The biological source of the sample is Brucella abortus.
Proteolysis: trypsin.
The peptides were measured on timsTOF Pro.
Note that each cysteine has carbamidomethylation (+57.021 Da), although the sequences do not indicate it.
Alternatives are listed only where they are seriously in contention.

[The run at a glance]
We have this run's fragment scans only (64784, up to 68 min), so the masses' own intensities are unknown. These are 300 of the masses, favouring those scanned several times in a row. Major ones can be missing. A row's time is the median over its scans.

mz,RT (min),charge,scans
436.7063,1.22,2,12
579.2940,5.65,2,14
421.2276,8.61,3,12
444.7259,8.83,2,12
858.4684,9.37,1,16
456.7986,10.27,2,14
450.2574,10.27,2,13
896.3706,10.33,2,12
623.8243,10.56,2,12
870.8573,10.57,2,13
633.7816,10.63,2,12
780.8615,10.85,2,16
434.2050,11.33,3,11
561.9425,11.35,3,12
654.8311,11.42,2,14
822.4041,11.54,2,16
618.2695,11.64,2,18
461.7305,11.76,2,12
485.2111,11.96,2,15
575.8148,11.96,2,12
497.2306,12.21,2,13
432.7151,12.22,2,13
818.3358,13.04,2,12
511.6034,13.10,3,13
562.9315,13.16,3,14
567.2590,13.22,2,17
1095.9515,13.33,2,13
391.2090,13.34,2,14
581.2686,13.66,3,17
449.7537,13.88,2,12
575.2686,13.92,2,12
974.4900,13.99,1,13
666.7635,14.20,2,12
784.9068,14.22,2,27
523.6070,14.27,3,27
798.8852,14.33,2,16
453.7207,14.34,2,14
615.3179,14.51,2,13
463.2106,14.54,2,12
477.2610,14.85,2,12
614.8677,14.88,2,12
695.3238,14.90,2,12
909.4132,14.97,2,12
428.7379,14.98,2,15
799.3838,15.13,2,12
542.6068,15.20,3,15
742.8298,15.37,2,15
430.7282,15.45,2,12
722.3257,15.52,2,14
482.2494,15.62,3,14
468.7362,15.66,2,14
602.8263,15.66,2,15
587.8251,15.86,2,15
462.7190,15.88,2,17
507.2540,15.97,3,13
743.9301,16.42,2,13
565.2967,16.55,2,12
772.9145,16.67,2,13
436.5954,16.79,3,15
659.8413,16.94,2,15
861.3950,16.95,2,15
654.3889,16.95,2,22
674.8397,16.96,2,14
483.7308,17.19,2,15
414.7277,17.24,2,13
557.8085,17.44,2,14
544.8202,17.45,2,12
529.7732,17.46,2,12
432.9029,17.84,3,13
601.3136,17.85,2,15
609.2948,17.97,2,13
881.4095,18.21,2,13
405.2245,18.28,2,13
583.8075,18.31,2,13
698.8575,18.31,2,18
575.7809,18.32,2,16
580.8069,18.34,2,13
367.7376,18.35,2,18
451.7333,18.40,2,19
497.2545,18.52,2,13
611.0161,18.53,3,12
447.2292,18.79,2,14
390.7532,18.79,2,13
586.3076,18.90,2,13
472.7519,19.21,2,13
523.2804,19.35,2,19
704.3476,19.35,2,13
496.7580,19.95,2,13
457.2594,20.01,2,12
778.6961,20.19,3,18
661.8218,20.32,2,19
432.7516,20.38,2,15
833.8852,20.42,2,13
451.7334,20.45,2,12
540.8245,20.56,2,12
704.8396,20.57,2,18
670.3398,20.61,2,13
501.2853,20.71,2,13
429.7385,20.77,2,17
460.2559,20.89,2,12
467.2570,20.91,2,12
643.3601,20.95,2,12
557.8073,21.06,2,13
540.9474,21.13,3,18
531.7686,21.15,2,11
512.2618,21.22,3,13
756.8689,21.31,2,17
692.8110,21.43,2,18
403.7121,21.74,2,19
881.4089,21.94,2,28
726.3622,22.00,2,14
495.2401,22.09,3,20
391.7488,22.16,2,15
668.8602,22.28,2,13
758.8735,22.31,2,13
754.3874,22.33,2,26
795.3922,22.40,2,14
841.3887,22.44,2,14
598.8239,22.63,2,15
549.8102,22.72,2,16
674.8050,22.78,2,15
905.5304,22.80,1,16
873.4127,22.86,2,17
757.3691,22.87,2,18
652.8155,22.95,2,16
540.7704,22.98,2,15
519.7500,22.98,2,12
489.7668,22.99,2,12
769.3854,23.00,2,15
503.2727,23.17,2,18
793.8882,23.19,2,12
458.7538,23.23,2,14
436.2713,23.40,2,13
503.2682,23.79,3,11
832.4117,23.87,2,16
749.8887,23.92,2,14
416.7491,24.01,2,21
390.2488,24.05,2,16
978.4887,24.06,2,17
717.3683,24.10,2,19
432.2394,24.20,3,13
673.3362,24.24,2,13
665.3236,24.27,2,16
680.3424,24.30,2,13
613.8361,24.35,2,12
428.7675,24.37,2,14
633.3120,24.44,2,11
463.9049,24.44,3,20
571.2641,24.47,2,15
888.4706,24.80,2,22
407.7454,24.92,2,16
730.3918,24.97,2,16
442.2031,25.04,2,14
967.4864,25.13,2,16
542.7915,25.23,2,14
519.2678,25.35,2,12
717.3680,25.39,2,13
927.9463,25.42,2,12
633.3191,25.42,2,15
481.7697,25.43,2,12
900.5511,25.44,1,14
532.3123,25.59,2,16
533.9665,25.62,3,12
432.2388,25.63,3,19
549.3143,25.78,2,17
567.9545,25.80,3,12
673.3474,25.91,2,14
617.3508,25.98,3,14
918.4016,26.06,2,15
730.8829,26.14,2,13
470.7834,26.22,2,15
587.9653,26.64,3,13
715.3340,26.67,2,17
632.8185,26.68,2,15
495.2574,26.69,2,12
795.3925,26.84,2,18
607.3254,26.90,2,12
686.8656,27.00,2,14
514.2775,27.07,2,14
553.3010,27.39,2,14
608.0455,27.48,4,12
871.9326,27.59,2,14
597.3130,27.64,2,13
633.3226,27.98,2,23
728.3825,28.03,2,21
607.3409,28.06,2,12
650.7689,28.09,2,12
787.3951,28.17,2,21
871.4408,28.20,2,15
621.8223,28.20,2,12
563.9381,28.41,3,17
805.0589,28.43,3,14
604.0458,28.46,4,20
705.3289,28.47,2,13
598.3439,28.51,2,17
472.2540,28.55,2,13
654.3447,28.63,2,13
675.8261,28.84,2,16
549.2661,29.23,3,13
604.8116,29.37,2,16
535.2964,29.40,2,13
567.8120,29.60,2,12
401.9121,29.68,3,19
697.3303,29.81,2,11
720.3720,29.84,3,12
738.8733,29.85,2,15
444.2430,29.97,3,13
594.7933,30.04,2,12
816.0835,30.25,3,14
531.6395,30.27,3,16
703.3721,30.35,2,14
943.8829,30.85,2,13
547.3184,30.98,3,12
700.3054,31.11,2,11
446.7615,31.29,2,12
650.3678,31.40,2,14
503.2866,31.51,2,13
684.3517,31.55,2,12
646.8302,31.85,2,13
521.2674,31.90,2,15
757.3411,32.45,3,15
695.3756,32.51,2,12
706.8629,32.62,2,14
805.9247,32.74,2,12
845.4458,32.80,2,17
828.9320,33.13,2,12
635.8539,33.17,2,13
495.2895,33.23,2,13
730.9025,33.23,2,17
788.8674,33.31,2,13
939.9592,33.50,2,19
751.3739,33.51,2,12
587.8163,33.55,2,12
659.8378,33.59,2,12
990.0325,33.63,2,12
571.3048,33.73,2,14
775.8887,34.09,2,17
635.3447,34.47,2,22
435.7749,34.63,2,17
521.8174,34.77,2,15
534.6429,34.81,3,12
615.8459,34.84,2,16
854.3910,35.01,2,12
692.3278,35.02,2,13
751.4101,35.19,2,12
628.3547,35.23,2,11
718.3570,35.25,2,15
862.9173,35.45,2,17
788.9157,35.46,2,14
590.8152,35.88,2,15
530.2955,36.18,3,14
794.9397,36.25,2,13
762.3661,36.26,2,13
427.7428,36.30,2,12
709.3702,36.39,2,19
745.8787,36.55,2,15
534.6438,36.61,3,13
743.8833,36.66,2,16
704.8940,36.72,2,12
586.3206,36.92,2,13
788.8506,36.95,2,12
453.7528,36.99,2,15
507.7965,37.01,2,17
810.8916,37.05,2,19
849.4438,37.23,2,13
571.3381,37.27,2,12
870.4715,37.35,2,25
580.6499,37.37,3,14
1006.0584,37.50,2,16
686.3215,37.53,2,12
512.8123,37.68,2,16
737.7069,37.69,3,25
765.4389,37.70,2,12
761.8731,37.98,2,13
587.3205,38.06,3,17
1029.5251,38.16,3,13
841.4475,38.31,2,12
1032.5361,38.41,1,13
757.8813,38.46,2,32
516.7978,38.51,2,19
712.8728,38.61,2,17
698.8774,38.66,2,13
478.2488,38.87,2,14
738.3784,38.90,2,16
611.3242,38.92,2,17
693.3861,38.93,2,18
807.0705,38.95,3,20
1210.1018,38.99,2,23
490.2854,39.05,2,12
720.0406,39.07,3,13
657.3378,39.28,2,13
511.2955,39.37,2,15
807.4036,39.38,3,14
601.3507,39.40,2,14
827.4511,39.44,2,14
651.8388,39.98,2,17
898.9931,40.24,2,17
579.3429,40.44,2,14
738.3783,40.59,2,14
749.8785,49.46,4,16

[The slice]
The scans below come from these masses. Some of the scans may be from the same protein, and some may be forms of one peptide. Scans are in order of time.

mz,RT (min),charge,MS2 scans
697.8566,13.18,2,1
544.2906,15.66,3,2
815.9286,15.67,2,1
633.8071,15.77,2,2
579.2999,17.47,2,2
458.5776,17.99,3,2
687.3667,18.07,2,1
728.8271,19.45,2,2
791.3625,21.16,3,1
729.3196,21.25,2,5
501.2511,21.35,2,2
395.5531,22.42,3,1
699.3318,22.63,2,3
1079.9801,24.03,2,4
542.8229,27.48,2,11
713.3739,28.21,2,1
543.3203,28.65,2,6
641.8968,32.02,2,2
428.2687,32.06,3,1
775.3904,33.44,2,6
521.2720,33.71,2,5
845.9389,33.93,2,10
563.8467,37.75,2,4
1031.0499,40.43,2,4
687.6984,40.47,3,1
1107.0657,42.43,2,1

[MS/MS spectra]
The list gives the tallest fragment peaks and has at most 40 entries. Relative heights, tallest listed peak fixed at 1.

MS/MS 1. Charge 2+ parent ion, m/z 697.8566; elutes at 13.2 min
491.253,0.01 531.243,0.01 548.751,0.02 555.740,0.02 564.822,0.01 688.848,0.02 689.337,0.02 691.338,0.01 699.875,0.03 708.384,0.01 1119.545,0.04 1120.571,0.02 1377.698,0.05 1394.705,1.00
Ion assignments: 548.751 [y9++]; 688.848 [parent-H2O++]; 689.337 [parent-NH3++]; 708.384 [y5+]; 1119.545 [b10+]; 1394.705 [parent+]
Candidates, best first: {"KGIEGSDRFETR": "very likely"}
Source protein: Heme transporter BhuA (BruAb1_1345, Q57CF7)

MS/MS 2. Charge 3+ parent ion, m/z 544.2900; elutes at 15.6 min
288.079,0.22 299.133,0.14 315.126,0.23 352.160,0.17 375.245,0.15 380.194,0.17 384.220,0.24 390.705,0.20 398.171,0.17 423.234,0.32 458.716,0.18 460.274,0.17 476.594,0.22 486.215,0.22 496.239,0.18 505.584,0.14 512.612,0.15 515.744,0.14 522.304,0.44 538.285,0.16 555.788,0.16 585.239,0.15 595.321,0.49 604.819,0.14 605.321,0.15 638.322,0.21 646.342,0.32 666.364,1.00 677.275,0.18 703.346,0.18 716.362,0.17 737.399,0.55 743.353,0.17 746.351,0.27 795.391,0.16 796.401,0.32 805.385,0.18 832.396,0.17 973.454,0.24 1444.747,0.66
Ion assignments: 423.234 [b4+]; 496.239 [y9-NH3++]; 522.304 [b5+]; 538.285 [parent-H2O+++]; 595.321 [y4+]; 604.819 [y11++]; 605.321 [y11++ M+1]; 666.364 [y5+]; 737.399 [b8+]; 795.391 [y6+]; 1444.747 [y13+]
Candidates, best first: {"VSHVVTGGVEAYREK": "near certain"}
Source protein: Heme transporter BhuA (BruAb1_1345, Q57CF7)

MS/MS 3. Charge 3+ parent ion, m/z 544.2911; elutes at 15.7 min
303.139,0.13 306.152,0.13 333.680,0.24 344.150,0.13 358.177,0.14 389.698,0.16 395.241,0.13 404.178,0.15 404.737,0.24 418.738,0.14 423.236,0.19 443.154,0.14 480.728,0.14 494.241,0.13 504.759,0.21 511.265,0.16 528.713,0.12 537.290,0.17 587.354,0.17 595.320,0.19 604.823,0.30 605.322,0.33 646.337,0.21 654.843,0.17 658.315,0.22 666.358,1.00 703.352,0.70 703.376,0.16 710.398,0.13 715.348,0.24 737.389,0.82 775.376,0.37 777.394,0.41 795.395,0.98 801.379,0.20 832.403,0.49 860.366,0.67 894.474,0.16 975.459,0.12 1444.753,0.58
The same precursor as scan 2 and at about the same time. Shared peaks include that scan's b4+, b8+, y4+, y5+, y6+, y11++ and y13+.
Ion assignments: 306.152 [b3-H2O+]; 333.680 [y5++]; 389.698 [y6-NH3++]; 395.241 [a4+]; 418.738 [b9++]; 423.236 [b4+]; 504.759 [y9++]; 511.265 [y14+++]; 595.320 [y4+]; 604.823 [y11++]; 605.322 [y11++ M+1]; 666.358 [y5+]; 737.389 [b8+]; 777.394 [y6-H2O+]; 795.395 [y6+]; 894.474 [y7+]; 1444.753 [y13+]
Candidates, best first: {"VSHVVTGGVEAYREK": "near certain"}
Source protein: Heme transporter BhuA (BruAb1_1345, Q57CF7)

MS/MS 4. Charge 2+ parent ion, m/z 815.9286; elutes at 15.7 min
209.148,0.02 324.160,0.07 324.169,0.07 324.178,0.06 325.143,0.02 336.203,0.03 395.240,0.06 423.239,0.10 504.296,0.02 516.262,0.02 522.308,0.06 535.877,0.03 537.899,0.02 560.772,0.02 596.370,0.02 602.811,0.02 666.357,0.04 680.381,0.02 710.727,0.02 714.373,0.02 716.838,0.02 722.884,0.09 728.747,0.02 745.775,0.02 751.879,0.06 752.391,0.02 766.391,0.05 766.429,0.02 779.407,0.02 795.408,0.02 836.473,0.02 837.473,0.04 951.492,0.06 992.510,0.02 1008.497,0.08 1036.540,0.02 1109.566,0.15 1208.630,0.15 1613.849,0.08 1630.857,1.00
Same neutral mass as scan 2, at another charge and at about the same time. The peaks in common include scan 2's b4+, b5+, y5+ and y6+.
Ion assignments: 324.169 [b3+]; 336.203 [internal-HVV]; 395.240 [a4+]; 423.239 [b4+]; 504.296 [b5-H2O+]; 522.308 [b5+]; 666.357 [y5+]; 680.381 [b7+]; 714.373 [y13-NH3++]; 722.884 [y13++]; 766.391 [y14++]; 795.408 [y6+]; 836.473 [b9+]; 951.492 [y8+]; 1008.497 [y9+]; 1036.540 [b11+]; 1109.566 [y10+]; 1208.630 [y11+]; 1630.857 [parent+]
Candidates, best first: {"VSHVVTGGVEAYREK": "near certain"}
Source protein: Heme transporter BhuA (BruAb1_1345, Q57CF7)

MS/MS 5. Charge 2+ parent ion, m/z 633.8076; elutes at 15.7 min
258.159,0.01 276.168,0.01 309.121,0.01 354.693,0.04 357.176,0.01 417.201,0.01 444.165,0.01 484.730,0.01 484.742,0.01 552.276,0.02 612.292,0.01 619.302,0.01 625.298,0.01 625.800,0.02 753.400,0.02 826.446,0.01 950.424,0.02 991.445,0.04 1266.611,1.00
Ion assignments: 276.168 [y2+]; 354.693 [y5++]; 357.176 [b4+]; 552.276 [y4+]; 625.298 [parent-NH3++]; 625.800 [parent-NH3++ M+1]; 950.424 [y8-NH3+]; 991.445 [b9+]; 1266.611 [parent+]
Candidates, best first: {"GIEGSDRFETR": "very likely"}
Source protein: Heme transporter BhuA (BruAb1_1345, Q57CF7)

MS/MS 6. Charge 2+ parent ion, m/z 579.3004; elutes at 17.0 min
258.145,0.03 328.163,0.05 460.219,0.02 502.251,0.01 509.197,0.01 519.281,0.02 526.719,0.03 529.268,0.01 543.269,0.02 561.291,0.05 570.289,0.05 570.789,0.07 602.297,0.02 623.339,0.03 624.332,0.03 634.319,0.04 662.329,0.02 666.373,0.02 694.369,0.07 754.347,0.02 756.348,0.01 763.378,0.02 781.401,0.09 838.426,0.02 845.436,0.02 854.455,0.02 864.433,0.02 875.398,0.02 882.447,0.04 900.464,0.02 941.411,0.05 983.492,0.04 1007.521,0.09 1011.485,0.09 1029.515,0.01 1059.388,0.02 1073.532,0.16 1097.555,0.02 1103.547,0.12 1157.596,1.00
Ion assignments: 258.145 [y2-H2O+]; 570.289 [parent-H2O++]; 570.789 [parent-NH3++]; 623.339 [b5+]; 666.373 [a6+]; 694.369 [b6+]; 763.378 [b7-H2O+]; 781.401 [b7+]; 838.426 [y8+]; 854.455 [a8+]; 864.433 [b8-H2O+]; 882.447 [b8+]; 983.492 [y9-H2O+]; 1011.485 [b9+]; 1157.596 [parent+]
Candidates, best first: {"RYGVFASTEK": "near certain"}
Source protein: Heme transporter BhuA (BruAb1_1345, Q57CF7)

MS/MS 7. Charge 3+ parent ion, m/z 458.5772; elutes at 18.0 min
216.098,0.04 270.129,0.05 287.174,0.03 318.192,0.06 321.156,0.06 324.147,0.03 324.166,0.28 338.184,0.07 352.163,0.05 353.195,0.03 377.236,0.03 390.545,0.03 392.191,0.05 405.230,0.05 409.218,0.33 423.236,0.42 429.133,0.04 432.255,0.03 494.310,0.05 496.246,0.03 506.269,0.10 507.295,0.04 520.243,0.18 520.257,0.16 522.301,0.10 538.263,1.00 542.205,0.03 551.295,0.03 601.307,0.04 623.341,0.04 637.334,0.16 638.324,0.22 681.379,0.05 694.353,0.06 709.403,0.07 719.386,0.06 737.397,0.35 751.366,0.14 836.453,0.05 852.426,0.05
Compared with scan 4, the neutral mass is about 257.13 Da lighter. Recurring here: scan 4's b3+, b4+, b5+ and b9+. Shifted by that mass: that scan's y5+ to 409.218 (y3+ here), y6+ to 538.263 (y4+ here), y8+ to 694.353 (y6+ here), y9+ to 751.366 (y7+ here), y10+ to 852.426 (y8+ here).
Ion assignments: 216.098 [internal-TGG]; 321.156 [y2-NH3+]; 324.166 [b3+]; 338.184 [y2+]; 392.191 [y3-NH3+]; 405.230 [b4-H2O+]; 409.218 [y3+]; 423.236 [b4+]; 494.310 [a5+]; 520.257 [y4-H2O+]; 522.301 [b5+]; 538.263 [y4+]; 623.341 [b6+]; 637.334 [y5+]; 694.353 [y6+]; 709.403 [a8+]; 719.386 [b8-H2O+]; 737.397 [b8+]; 751.366 [y7+]; 836.453 [b9+]; 852.426 [y8+]
Candidates, best first: {"VSHVVTGGVEAYR": "near certain"}
Source protein: Heme transporter BhuA (BruAb1_1345, Q57CF7)

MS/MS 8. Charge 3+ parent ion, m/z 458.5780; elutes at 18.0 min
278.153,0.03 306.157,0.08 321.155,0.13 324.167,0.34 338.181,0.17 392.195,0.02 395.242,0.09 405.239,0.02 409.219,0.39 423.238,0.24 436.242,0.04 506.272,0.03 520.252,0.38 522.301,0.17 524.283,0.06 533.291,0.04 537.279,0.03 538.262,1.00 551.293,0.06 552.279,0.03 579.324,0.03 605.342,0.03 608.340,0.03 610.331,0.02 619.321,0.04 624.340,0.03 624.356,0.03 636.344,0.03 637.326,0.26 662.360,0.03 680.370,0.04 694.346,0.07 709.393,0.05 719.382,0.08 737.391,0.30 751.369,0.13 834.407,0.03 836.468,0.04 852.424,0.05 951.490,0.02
The same precursor as scan 7 and at about the same time. The peaks in common include that scan's b9+, y2+, y3+, y4+, y5+, y6+, y7+ and y8+.
Ion assignments: 306.157 [b3-H2O+]; 321.155 [y2-NH3+]; 324.167 [b3+]; 338.181 [y2+]; 392.195 [y3-NH3+]; 395.242 [a4+]; 409.219 [y3+]; 423.238 [b4+]; 520.252 [y4-H2O+]; 522.301 [b5+]; 538.262 [y4+]; 605.342 [b6-H2O+]; 619.321 [y5-H2O+]; 637.326 [y5+]; 662.360 [b7-H2O+]; 680.370 [b7+]; 694.346 [y6+]; 709.393 [a8+]; 719.382 [b8-H2O+]; 737.391 [b8+]; 751.369 [y7+]; 834.407 [y8-H2O+]; 836.468 [b9+]; 852.424 [y8+]; 951.490 [y9+]
Candidates, best first: {"VSHVVTGGVEAYR": "near certain"}
Source protein: Heme transporter BhuA (BruAb1_1345, Q57CF7)

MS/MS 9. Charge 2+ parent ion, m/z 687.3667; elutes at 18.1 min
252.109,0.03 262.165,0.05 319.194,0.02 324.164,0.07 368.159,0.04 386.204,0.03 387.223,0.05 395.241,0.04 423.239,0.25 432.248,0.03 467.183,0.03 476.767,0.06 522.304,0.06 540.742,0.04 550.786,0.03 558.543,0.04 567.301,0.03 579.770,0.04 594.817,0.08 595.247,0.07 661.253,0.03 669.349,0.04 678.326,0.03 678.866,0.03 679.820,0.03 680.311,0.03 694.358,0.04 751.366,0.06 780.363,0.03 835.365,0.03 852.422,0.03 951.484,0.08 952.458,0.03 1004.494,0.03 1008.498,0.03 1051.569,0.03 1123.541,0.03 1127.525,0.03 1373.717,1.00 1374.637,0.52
Same neutral mass as scan 8, in a different charge state and at about the same time. Shared peaks include that scan's b3+, b4+, b5+, y6+, y7+, y8+ and y9+.
Ion assignments: 324.164 [b3+]; 395.241 [a4+]; 423.239 [b4+]; 522.304 [b5+]; 694.358 [y6+]; 751.366 [y7+]; 852.422 [y8+]; 951.484 [y9+]; 1373.717 [parent+]
Candidates, best first: {"VSHVVTGGVEAYR": "very likely"}
Source protein: Heme transporter BhuA (BruAb1_1345, Q57CF7)

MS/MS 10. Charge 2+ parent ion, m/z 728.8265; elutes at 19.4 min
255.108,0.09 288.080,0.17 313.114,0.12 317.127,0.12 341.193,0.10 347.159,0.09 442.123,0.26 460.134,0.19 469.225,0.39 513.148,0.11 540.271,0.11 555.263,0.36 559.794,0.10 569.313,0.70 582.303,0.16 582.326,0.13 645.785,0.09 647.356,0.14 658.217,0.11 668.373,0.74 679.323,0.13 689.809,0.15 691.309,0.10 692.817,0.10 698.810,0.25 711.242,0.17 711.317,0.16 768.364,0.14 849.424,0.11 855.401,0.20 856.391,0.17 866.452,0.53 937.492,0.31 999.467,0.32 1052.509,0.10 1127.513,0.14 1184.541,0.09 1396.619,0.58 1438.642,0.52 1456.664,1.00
Ion assignments: 255.108 [b3-H2O+]; 313.114 [b4-NH3+]; 469.225 [y3+]; 555.263 [y10-H2O++]; 582.303 [y4+]; 679.323 [y5-H2O+]; 768.364 [y6+]; 855.401 [y7+]; 999.467 [y9+]; 1127.513 [y10+]; 1184.541 [y11+]
Candidates, best first: {"TNGGQGSSADIYMR": "near certain"}
Source protein: Heme transporter BhuA (BruAb1_1345, Q57CF7)

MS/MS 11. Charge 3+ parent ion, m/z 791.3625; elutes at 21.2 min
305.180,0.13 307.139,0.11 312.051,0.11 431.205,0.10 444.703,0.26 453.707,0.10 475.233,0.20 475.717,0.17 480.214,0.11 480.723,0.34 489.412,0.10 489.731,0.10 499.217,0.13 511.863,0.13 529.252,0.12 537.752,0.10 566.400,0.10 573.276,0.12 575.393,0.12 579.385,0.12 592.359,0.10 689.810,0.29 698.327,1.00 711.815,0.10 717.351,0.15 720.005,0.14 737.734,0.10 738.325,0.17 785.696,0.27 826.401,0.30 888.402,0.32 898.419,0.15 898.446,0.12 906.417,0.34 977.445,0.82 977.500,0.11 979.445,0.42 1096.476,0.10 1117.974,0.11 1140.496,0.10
Ion assignments: 305.180 [y3+]; 444.703 [b8-H2O++]; 453.707 [b8++]; 480.214 [b9-H2O++]; 499.217 [internal-PASNE]; 537.752 [b10++]; 573.276 [b11++]; 689.810 [y14-NH3++]; 698.327 [y14++]; 738.325 [b14++]; 785.696 [parent-NH3+++]; 826.401 [y8+]; 888.402 [b8-H2O+]; 906.417 [b8+]; 977.445 [b9+]; 1140.496 [y11+]
Candidates, best first: {"GRNQYDATAPASNEADSTAFTGK": "very likely"}
Source protein: Heme transporter BhuA (BruAb1_1345, Q57CF7)

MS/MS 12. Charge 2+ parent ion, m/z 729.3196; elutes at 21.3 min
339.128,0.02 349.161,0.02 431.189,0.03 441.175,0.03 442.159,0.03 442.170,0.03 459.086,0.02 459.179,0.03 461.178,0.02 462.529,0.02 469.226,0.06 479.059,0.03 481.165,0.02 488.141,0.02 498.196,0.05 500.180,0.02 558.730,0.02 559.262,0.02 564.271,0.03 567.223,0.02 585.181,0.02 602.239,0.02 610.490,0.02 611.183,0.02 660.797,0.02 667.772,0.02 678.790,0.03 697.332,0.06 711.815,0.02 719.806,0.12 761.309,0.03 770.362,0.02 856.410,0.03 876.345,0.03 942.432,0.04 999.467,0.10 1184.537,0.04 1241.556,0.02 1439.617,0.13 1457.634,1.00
Against scan 10, the neutral mass is about 0.99 Da heavier. The peaks in common include that scan's y3+, y9+ and y11+.
Ion assignments: 431.189 [a5+]; 441.175 [b5-H2O+]; 442.159 [b5-NH3+]; 459.179 [b5+]; 469.226 [y3+]; 498.196 [b6-H2O+]; 564.271 [y10++]; 678.790 [y13++]; 697.332 [y5+]; 761.309 [b9+]; 876.345 [b10+]; 942.432 [y8+]; 999.467 [y9+]; 1184.537 [y11+]; 1241.556 [y12+]; 1457.634 [parent+]
Candidates, best first: {"TN[Deamidated]GGQGSSADIYMR": "near certain"}
Source protein: Heme transporter BhuA (BruAb1_1345, Q57CF7)

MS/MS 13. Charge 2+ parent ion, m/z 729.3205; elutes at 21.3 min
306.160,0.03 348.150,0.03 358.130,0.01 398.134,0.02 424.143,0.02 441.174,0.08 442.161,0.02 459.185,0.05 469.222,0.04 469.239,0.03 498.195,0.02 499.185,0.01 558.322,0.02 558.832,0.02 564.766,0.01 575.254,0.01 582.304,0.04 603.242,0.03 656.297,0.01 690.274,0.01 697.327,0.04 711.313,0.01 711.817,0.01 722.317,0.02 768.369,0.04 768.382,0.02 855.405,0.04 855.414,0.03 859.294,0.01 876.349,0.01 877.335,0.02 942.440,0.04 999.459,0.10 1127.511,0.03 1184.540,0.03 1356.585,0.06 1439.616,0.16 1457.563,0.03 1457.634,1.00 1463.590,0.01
Same precursor as scan 12 and at about the same time. Recurring here: scan 12's b5+, b10+, y3+, y5+, y8+, y9+ and y11+.
Ion assignments: 306.160 [y2+]; 441.174 [b5-H2O+]; 442.161 [b5-NH3+]; 459.185 [b5+]; 469.222 [y3+]; 498.195 [b6-H2O+]; 499.185 [b6-NH3+]; 582.304 [y4+]; 603.242 [b7+]; 690.274 [b8+]; 697.327 [y5+]; 768.369 [y6+]; 855.405 [y7+]; 859.294 [b10-NH3+]; 876.349 [b10+]; 942.440 [y8+]; 999.459 [y9+]; 1127.511 [y10+]; 1184.540 [y11+]; 1356.585 [y13+]; 1457.634 [parent+]
Candidates, best first: {"TN[Deamidated]GGQGSSADIYMR": "near certain"}
Source protein: Heme transporter BhuA (BruAb1_1345, Q57CF7)

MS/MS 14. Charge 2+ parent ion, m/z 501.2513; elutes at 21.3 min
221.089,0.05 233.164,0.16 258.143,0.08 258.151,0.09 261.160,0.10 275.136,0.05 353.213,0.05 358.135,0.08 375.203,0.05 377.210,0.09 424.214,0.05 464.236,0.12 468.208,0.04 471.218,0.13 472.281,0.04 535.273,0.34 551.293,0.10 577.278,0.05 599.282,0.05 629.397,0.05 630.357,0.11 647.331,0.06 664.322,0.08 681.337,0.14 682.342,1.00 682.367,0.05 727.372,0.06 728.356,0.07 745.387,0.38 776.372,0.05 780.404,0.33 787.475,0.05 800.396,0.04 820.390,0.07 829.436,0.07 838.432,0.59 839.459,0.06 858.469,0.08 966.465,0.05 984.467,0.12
Ion assignments: 221.089 [b2+]; 258.143 [y2-H2O+]; 375.203 [internal-GVFA]; 464.236 [y4+]; 535.273 [y5+]; 682.342 [y6+]; 838.432 [y8+]
Candidates, best first: {"YGVFASTEK": "near certain"}
Source protein: Heme transporter BhuA (BruAb1_1345, Q57CF7)

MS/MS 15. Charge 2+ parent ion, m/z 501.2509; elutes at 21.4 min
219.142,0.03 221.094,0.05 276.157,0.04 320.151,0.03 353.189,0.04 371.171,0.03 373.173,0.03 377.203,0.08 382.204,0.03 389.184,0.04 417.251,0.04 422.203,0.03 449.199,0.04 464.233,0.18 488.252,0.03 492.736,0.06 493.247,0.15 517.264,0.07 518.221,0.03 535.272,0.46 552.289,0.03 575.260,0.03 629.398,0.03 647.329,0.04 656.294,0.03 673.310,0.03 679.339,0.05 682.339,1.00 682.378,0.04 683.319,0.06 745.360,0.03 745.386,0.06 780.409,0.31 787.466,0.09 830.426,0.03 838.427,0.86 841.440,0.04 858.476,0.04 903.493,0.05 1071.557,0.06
Same precursor as scan 14 and at about the same time. The peaks in common include scan 14's b2+, y4+, y5+, y6+ and y8+.
Ion assignments: 221.094 [b2+]; 276.157 [y2+]; 377.203 [y3+]; 382.204 [y7-H2O++]; 464.233 [y4+]; 492.736 [parent-NH3++]; 517.264 [y5-H2O+]; 535.272 [y5+]; 682.339 [y6+]; 838.427 [y8+]
Candidates, best first: {"YGVFASTEK": "near certain"}
Source protein: Heme transporter BhuA (BruAb1_1345, Q57CF7)

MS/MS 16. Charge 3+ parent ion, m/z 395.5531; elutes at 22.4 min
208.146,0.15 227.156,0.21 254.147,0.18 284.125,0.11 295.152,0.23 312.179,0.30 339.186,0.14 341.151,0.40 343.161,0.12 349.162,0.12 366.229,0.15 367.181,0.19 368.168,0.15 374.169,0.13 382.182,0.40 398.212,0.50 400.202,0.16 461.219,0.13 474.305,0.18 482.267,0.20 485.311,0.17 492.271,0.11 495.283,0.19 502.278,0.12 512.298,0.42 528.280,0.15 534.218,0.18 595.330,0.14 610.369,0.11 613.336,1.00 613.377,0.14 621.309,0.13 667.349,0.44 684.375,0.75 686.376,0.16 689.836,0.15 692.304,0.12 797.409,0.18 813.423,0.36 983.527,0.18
Ion assignments: 295.152 [y2-NH3+]; 312.179 [y2+]; 382.182 [y3-NH3+]; 398.212 [y7-H2O++]; 482.267 [b5-H2O+]; 492.271 [y9++]; 512.298 [y4+]; 595.330 [y5-H2O+]; 613.336 [y5+]; 667.349 [y6-NH3+]; 684.375 [y6+]; 813.423 [y7+]; 983.527 [y9+]
Candidates, best first: {"VTGLEATLSHR picked at isotope +1": "near certain"}
Source protein: Heme transporter BhuA (BruAb1_1345, Q57CF7)

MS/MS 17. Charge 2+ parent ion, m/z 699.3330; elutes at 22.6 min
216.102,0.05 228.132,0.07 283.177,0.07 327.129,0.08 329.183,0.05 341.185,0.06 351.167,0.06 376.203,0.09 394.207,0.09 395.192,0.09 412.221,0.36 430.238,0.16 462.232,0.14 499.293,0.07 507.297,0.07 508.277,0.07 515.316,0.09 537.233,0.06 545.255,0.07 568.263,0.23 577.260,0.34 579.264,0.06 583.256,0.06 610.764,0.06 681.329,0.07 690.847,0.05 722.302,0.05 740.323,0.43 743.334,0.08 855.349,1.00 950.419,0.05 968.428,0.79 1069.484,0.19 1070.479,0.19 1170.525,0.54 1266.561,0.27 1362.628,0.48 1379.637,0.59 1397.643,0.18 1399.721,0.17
Ion assignments: 228.132 [b2+]; 329.183 [b3+]; 412.221 [b4-H2O+]; 462.232 [y4+]; 577.260 [y5+]; 740.323 [y6+]; 855.349 [y7+]; 950.419 [y8-H2O+]; 968.428 [y8+]; 1069.484 [y9+]; 1070.479 [y9+ M+1]; 1170.525 [y10+]; 1266.561 [y11-H2O+]
Candidates, best first: {"INTTIDYDETGR": "near certain"}
Source protein: Heme transporter BhuA (BruAb1_1345, Q57CF7)

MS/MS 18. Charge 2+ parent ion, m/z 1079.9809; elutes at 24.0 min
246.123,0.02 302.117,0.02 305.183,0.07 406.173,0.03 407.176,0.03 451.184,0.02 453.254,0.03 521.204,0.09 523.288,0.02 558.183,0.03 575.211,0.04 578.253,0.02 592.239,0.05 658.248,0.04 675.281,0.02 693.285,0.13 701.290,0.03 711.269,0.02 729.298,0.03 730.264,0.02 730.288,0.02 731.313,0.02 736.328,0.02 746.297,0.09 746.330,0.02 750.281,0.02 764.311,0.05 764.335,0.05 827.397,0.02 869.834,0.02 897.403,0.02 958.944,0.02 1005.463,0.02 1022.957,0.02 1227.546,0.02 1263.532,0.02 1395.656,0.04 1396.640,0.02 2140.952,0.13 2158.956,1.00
Relative to scan 11, this peptide measures about 213.12 Da lighter. Recurring here: that scan's y3+. Shifted by that mass: scan 11's b8+ to 693.285 (b6+ here), b9+ to 764.311 (b7+ here).
Ion assignments: 305.183 [y3+]; 406.173 [b3+]; 451.184 [internal-YDAT]; 521.204 [b4+]; 523.288 [y5+]; 575.211 [b5-NH3+]; 592.239 [b5+]; 675.281 [b6-H2O+]; 693.285 [b6+]; 736.328 [a7+]; 746.297 [b7-H2O+]; 764.311 [b7+]; 958.944 [y19++]; 1022.957 [y20++]; 1227.546 [y12+]; 1395.656 [y14+]; 2158.956 [parent+]
Candidates, best first: {"NQYDATAPASNEADSTAFTGK": "near certain"}
Source protein: Heme transporter BhuA (BruAb1_1345, Q57CF7)

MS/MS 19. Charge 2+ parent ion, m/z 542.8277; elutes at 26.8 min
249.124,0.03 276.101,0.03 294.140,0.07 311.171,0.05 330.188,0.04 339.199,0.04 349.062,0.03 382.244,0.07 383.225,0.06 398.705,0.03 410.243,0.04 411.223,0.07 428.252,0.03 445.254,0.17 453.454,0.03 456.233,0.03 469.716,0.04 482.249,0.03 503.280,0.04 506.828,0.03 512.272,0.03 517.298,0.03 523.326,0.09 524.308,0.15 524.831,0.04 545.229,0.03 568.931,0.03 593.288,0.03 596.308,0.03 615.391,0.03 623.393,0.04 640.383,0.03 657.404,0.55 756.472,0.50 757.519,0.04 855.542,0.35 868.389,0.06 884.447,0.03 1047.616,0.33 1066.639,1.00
Ion assignments: 311.171 [b3-H2O+]; 410.243 [b4-H2O+]; 411.223 [b4-NH3+]; 428.252 [b4+]; 445.254 [y4+]; 523.326 [b5-H2O+]; 524.308 [b5-NH3+]; 640.383 [y6-NH3+]; 657.404 [y6+]; 756.472 [y7+]; 855.542 [y8+]
Candidates, best first: {"QTVVLVNGVR": "very likely"}
Source protein: Heme transporter BhuA (BruAb1_1345, Q57CF7)

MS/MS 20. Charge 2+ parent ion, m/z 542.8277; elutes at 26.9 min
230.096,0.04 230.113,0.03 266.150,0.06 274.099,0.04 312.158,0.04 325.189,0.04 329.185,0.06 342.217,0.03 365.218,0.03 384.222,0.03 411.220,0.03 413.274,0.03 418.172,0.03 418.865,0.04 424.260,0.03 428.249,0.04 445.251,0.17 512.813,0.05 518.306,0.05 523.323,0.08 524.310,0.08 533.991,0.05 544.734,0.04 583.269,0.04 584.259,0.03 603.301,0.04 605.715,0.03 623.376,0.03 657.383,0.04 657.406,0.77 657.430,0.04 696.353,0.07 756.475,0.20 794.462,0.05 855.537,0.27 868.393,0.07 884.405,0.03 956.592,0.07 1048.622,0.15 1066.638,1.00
The same precursor as scan 19 and at about the same time. The peaks in common include scan 19's b4+, y4+, y6+, y7+ and y8+.
Ion assignments: 230.113 [b2+]; 312.158 [b3-NH3+]; 329.185 [b3+]; 384.222 [internal-LVNG]; 411.220 [b4-NH3+]; 413.274 [internal-TVVL]; 428.249 [b4+]; 445.251 [y4+]; 523.323 [b5-H2O+]; 524.310 [b5-NH3+]; 623.376 [b6-NH3+]; 657.406 [y6+]; 756.475 [y7+]; 855.537 [y8+]; 956.592 [y9+]
Candidates, best first: {"QTVVLVNGVR": "near certain"}
Source protein: Heme transporter BhuA (BruAb1_1345, Q57CF7)

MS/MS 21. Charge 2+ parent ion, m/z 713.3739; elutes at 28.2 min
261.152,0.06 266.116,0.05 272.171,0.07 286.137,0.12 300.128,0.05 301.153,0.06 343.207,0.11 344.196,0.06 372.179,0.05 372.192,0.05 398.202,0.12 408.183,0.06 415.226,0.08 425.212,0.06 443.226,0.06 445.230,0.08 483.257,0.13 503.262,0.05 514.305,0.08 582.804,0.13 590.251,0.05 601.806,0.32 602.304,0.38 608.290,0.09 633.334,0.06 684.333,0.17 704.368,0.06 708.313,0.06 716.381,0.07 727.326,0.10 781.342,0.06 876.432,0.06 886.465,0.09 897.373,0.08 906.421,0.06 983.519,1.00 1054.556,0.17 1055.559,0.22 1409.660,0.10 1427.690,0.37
Ion assignments: 272.171 [y2+]; 301.153 [internal-ATQ]; 343.207 [y3+]; 344.196 [a4+]; 372.192 [b4+]; 398.202 [internal-TQAP]; 425.212 [b5-H2O+]; 443.226 [b5+]; 483.257 [y9-H2O++]; 582.804 [y11-H2O++]; 633.334 [y12-H2O++]; 704.368 [parent-H2O++]; 886.465 [y8+]; 983.519 [y9+]; 1054.556 [y10+]
Candidates, best first: {"AATQAPDSLDIAPR": "very likely"}
Source protein: tRNA N6-adenosine threonylcarbamoyltransferase (tsaD, Q57B07)

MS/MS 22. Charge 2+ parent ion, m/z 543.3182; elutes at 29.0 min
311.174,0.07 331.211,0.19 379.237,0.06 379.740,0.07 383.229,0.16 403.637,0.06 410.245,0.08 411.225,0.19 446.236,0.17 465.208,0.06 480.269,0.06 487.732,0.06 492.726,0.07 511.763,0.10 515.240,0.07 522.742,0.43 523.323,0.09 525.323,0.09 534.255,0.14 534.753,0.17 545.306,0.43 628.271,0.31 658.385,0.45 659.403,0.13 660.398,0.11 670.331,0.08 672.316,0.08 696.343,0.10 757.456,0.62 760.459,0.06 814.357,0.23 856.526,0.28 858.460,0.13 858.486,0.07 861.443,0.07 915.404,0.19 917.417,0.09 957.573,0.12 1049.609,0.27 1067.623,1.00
Compared with scan 19, this peptide measures about 0.98 Da heavier. Moved by the same mass: scan 19's y4+ to 446.236, y6+ to 658.385, y7+ to 757.456, y8+ to 856.526.
Ion assignments: 311.174 [b3-H2O+]; 331.211 [y3+]; 379.237 [y7++]; 410.245 [b4-H2O+]; 411.225 [b4-NH3+]; 446.236 [y4+]; 523.323 [b5-H2O+]; 545.306 [y5+]; 658.385 [y6+]; 757.456 [y7+]; 856.526 [y8+]; 957.573 [y9+]
Candidates, best first: {"QTVVLVN[Deamidated]GVR": "near certain"}
Source protein: Heme transporter BhuA (BruAb1_1345, Q57CF7)

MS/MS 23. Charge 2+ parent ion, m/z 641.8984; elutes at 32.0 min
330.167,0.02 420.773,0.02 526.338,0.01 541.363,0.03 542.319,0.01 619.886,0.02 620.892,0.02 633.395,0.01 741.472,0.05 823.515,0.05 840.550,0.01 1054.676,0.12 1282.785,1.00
Ion assignments: 330.167 [b3+]; 420.773 [y7++]; 541.363 [y4+]; 542.319 [b5+]; 633.395 [parent-NH3++]; 741.472 [y6+]; 823.515 [y7-NH3+]; 840.550 [y7+]; 1054.676 [y9+]; 1282.785 [parent+]
Candidates, best first: {"LDTIVVTPLRR": "near certain"}
Source protein: Heme transporter BhuA (BruAb1_1345, Q57CF7)

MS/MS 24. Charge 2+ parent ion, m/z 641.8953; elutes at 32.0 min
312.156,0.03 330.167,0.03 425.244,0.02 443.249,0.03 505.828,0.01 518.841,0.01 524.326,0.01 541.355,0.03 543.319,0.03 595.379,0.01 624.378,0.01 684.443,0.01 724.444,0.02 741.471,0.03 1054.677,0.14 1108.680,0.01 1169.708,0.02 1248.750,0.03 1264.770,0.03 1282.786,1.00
Same precursor as scan 23 and at about the same time. Recurring here: scan 23's b3+, y4+, y6+ and y9+.
Ion assignments: 312.156 [b3-H2O+]; 330.167 [b3+]; 425.244 [b4-H2O+]; 443.249 [b4+]; 518.841 [y9-H2O++]; 524.326 [y4-NH3+]; 541.355 [y4+]; 724.444 [y6-NH3+]; 741.471 [y6+]; 1054.677 [y9+]; 1108.680 [b10+]; 1169.708 [y10+]; 1282.786 [parent+]
Candidates, best first: {"LDTIVVTPLRR": "near certain"}
Source protein: Heme transporter BhuA (BruAb1_1345, Q57CF7)

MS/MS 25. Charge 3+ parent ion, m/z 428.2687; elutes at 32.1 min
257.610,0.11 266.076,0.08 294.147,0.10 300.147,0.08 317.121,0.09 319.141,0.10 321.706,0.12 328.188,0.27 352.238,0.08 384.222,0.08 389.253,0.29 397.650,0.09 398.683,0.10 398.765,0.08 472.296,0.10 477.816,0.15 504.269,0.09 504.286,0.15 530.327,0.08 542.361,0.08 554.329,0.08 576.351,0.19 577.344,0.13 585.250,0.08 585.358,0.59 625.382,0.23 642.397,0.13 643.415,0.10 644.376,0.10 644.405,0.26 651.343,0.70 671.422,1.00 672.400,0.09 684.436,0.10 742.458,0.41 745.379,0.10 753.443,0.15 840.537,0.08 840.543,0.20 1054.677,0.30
Ion assignments: 321.706 [y5++]; 576.351 [y10-H2O++]; 585.358 [y10++]; 625.382 [y5-NH3+]; 642.397 [y5+]; 840.543 [y7+]; 1054.677 [y9+]
Candidates, best first: {"LDTIVVTPLRR": "very likely"}
Source protein: Heme transporter BhuA (BruAb1_1345, Q57CF7)

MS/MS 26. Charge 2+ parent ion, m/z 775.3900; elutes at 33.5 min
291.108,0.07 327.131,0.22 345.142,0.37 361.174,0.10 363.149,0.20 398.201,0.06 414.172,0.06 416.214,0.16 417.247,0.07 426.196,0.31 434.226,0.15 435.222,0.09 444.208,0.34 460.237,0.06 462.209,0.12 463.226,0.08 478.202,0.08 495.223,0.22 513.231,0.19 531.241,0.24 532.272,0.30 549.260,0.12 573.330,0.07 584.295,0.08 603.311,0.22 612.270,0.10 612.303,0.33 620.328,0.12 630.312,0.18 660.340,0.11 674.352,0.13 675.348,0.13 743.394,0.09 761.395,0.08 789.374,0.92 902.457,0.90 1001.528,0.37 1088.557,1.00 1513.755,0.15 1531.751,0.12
Ion assignments: 345.142 [b4-H2O+]; 361.174 [internal-SSVS]; 363.149 [b4+]; 417.247 [y3+]; 444.208 [b5-H2O+]; 531.241 [b6-H2O+]; 532.272 [y4+]; 603.311 [y5+]; 630.312 [b7-H2O+]; 674.352 [y6+]; 743.394 [b8-H2O+]; 761.395 [b8+]; 789.374 [y7+]; 902.457 [y8+]; 1001.528 [y9+]; 1088.557 [y10+]
Candidates, best first: {"STSSVSVIDAADIER": "near certain"}
Source protein: Heme transporter BhuA (BruAb1_1345, Q57CF7)

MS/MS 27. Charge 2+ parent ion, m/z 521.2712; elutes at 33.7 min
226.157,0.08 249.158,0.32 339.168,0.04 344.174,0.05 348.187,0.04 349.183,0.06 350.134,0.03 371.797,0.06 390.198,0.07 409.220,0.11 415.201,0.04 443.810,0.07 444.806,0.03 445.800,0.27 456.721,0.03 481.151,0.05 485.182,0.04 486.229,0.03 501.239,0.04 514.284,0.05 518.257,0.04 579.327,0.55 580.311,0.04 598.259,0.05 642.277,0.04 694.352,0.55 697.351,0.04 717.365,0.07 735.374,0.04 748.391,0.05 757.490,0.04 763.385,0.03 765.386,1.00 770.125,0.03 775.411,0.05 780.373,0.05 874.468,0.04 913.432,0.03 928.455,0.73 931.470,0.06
Ion assignments: 249.158 [a2+]; 339.168 [y6-NH3++]; 348.187 [b3+]; 350.134 [internal-YAD]; 409.220 [y3+]; 579.327 [y5+]; 694.352 [y6+]; 765.386 [y7+]; 928.455 [y8+]
Candidates, best first: {"IYADGLFSR": "near certain"}
Source protein: Heme transporter BhuA (BruAb1_1345, Q57CF7)

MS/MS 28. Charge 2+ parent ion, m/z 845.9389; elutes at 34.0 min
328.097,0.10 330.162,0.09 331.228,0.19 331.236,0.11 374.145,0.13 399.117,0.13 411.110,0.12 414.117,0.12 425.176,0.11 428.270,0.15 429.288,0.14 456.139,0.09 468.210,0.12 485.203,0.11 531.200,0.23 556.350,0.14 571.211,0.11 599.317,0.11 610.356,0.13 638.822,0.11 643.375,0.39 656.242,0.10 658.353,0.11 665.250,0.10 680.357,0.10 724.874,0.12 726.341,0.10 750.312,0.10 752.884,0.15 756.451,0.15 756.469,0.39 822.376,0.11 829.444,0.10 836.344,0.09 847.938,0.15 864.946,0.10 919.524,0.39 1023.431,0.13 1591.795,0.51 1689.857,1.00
Ion assignments: nothing assigned
Candidates, best first: none found

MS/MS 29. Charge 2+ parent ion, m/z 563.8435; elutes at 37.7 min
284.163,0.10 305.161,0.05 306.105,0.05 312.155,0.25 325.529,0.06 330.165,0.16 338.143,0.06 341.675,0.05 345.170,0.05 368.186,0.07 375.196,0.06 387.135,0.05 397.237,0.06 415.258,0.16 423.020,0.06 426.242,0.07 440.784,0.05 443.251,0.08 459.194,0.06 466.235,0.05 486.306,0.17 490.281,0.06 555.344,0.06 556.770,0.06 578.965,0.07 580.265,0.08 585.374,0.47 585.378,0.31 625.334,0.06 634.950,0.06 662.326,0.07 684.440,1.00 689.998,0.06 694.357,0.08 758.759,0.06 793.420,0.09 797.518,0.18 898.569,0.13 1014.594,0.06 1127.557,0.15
Compared with scan 24, this peptide measures about 156.10 Da lighter. The peaks in common include scan 24's b3+ and b4+. Moved by the same mass: that scan's y6+ to 585.374 (y5+ here), y9+ to 898.569 (y8+ here).
Ion assignments: 312.155 [b3-H2O+]; 330.165 [b3+]; 415.258 [a4+]; 440.784 [y8-H2O++]; 443.251 [b4+]; 486.306 [y4+]; 585.374 [y5+]; 684.440 [y6+]; 797.518 [y7+]; 898.569 [y8+]
Candidates, best first: {"LDTIVVTPLR": "near certain"}
Source protein: Heme transporter BhuA (BruAb1_1345, Q57CF7)

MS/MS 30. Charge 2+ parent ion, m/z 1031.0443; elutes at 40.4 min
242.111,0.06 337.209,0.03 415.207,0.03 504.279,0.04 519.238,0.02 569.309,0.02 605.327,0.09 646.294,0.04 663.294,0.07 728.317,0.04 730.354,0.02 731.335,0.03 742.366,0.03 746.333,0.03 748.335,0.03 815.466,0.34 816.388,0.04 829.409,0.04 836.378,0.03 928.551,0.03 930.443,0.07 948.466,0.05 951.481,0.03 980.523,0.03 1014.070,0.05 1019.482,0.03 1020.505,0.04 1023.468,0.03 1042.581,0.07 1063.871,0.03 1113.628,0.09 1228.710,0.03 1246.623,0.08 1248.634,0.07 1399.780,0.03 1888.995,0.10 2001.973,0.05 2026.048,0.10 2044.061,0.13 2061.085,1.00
Ion assignments: 242.111 [b3-H2O+]; 504.279 [y4+]; 519.238 [b6+]; 605.327 [y5+]; 663.294 [b8+]; 746.333 [b9-H2O+]; 815.466 [y7+]; 928.551 [y8+]; 930.443 [b11-H2O+]; 948.466 [b11+]; 980.523 [y20++]; 1019.482 [b12+]; 1042.581 [y9+]; 1113.628 [y10+]; 1246.623 [b14+]; 1888.995 [y19+]; 2061.085 [parent+]
Candidates, best first: {"TASATSGSTALANIPLTSIER": "near certain"}
Source protein: Heme transporter BhuA (BruAb1_1345, Q57CF7)

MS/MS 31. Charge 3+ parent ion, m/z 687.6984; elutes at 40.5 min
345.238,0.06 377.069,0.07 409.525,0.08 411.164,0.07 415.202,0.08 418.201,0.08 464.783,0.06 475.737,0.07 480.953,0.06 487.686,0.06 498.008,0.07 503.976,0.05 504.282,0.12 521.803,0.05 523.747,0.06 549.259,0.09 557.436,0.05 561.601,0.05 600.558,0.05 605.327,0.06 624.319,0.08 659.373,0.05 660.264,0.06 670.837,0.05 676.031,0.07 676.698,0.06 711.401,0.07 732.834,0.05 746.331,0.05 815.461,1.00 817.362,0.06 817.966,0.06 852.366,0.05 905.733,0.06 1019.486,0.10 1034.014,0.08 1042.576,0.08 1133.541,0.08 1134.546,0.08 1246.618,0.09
Same neutral mass as scan 30, at another charge and at about the same time. Shared peaks include that scan's b12+, b14+, y4+, y5+, y7+ and y9+.
Ion assignments: 464.783 [y8++]; 504.282 [y4+]; 521.803 [y9++]; 605.327 [y5+]; 746.331 [b9-H2O+]; 815.461 [y7+]; 817.362 [b10-H2O+]; 1019.486 [b12+]; 1042.576 [y9+]; 1133.541 [b13+]; 1134.546 [b13+ M+1]; 1246.618 [b14+]
Candidates, best first: {"TASATSGSTALANIPLTSIER": "very likely"}
Source protein: Heme transporter BhuA (BruAb1_1345, Q57CF7)

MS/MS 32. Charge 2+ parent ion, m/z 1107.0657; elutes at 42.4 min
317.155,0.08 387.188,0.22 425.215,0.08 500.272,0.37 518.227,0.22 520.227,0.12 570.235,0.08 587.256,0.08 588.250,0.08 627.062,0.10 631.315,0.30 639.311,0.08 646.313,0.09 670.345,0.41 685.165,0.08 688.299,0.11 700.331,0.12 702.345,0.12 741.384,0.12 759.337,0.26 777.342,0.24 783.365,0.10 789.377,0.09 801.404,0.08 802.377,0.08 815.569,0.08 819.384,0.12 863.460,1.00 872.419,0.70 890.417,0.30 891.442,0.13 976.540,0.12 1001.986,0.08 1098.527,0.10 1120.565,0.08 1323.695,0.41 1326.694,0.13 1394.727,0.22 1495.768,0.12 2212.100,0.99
Ion assignments: 387.188 [b4+]; 500.272 [b5+]; 631.315 [b6+]; 700.331 [b7-H2O+]; 819.384 [b8+]; 863.460 [y8+]; 872.419 [b9-H2O+]; 890.417 [b9+]; 976.540 [y9+]; 1098.527 [parent-NH3++]; 1323.695 [y12+]; 1394.727 [y13+]; 1495.768 [y14+]
Candidates, best first: {"LSDAIMSTAPSYIPYNIASAK": "very likely"}
Source protein: Heme transporter BhuA (BruAb1_1345, Q57CF7)

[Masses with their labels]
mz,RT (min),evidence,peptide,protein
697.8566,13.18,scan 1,KGIEGSDRFETR,Heme transporter BhuA (Q57CF7)
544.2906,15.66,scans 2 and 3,VSHVVTGGVEAYREK,Heme transporter BhuA (Q57CF7)
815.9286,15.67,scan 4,VSHVVTGGVEAYREK,Heme transporter BhuA (Q57CF7)
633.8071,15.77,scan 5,GIEGSDRFETR,Heme transporter BhuA (Q57CF7)
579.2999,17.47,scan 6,RYGVFASTEK,Heme transporter BhuA (Q57CF7)
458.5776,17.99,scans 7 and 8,VSHVVTGGVEAYR,Heme transporter BhuA (Q57CF7)
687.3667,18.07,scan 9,VSHVVTGGVEAYR,Heme transporter BhuA (Q57CF7)
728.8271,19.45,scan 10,TNGGQGSSADIYMR,Heme transporter BhuA (Q57CF7)
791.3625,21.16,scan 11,GRNQYDATAPASNEADSTAFTGK,Heme transporter BhuA (Q57CF7)
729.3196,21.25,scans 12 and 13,TN[Deamidated]GGQGSSADIYMR,Heme transporter BhuA (Q57CF7)
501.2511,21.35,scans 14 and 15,YGVFASTEK,Heme transporter BhuA (Q57CF7)
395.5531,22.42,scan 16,VTGLEATLSHR picked at isotope +1,Heme transporter BhuA (Q57CF7)
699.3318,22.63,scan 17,INTTIDYDETGR,Heme transporter BhuA (Q57CF7)
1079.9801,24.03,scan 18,NQYDATAPASNEADSTAFTGK,Heme transporter BhuA (Q57CF7)
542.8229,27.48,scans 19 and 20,QTVVLVNGVR,Heme transporter BhuA (Q57CF7)
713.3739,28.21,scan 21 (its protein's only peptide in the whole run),AATQAPDSLDIAPR,tsaD (rests on one peptide)
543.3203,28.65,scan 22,QTVVLVN[Deamidated]GVR,Heme transporter BhuA (Q57CF7)
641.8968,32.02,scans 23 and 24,LDTIVVTPLRR,Heme transporter BhuA (Q57CF7)
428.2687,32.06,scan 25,LDTIVVTPLRR,Heme transporter BhuA (Q57CF7)
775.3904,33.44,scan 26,STSSVSVIDAADIER,Heme transporter BhuA (Q57CF7)
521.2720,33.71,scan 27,IYADGLFSR,Heme transporter BhuA (Q57CF7)
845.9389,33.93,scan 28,unknown,-
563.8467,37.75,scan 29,LDTIVVTPLR,Heme transporter BhuA (Q57CF7)
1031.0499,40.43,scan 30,TASATSGSTALANIPLTSIER,Heme transporter BhuA (Q57CF7)
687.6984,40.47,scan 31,TASATSGSTALANIPLTSIER,Heme transporter BhuA (Q57CF7)
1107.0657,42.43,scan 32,LSDAIMSTAPSYIPYNIASAK,Heme transporter BhuA (Q57CF7)

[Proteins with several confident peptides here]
- Scans 1, 2, 3, 4, 5, 6, 7, 8, 9, 10, 11, 12, 13, 14, 15, 16, 17, 18, 19, 20, 22, 23, 24, 25, 26, 27, 29, 30, 31 and 32: 18 peptides of Heme transporter BhuA (BruAb1_1345, Q57CF7). These scans cover residues 35-45, 52-66, 86-99, 105-135, 248-279, 308-329, 336-362 and 469-500 of its 620 residues.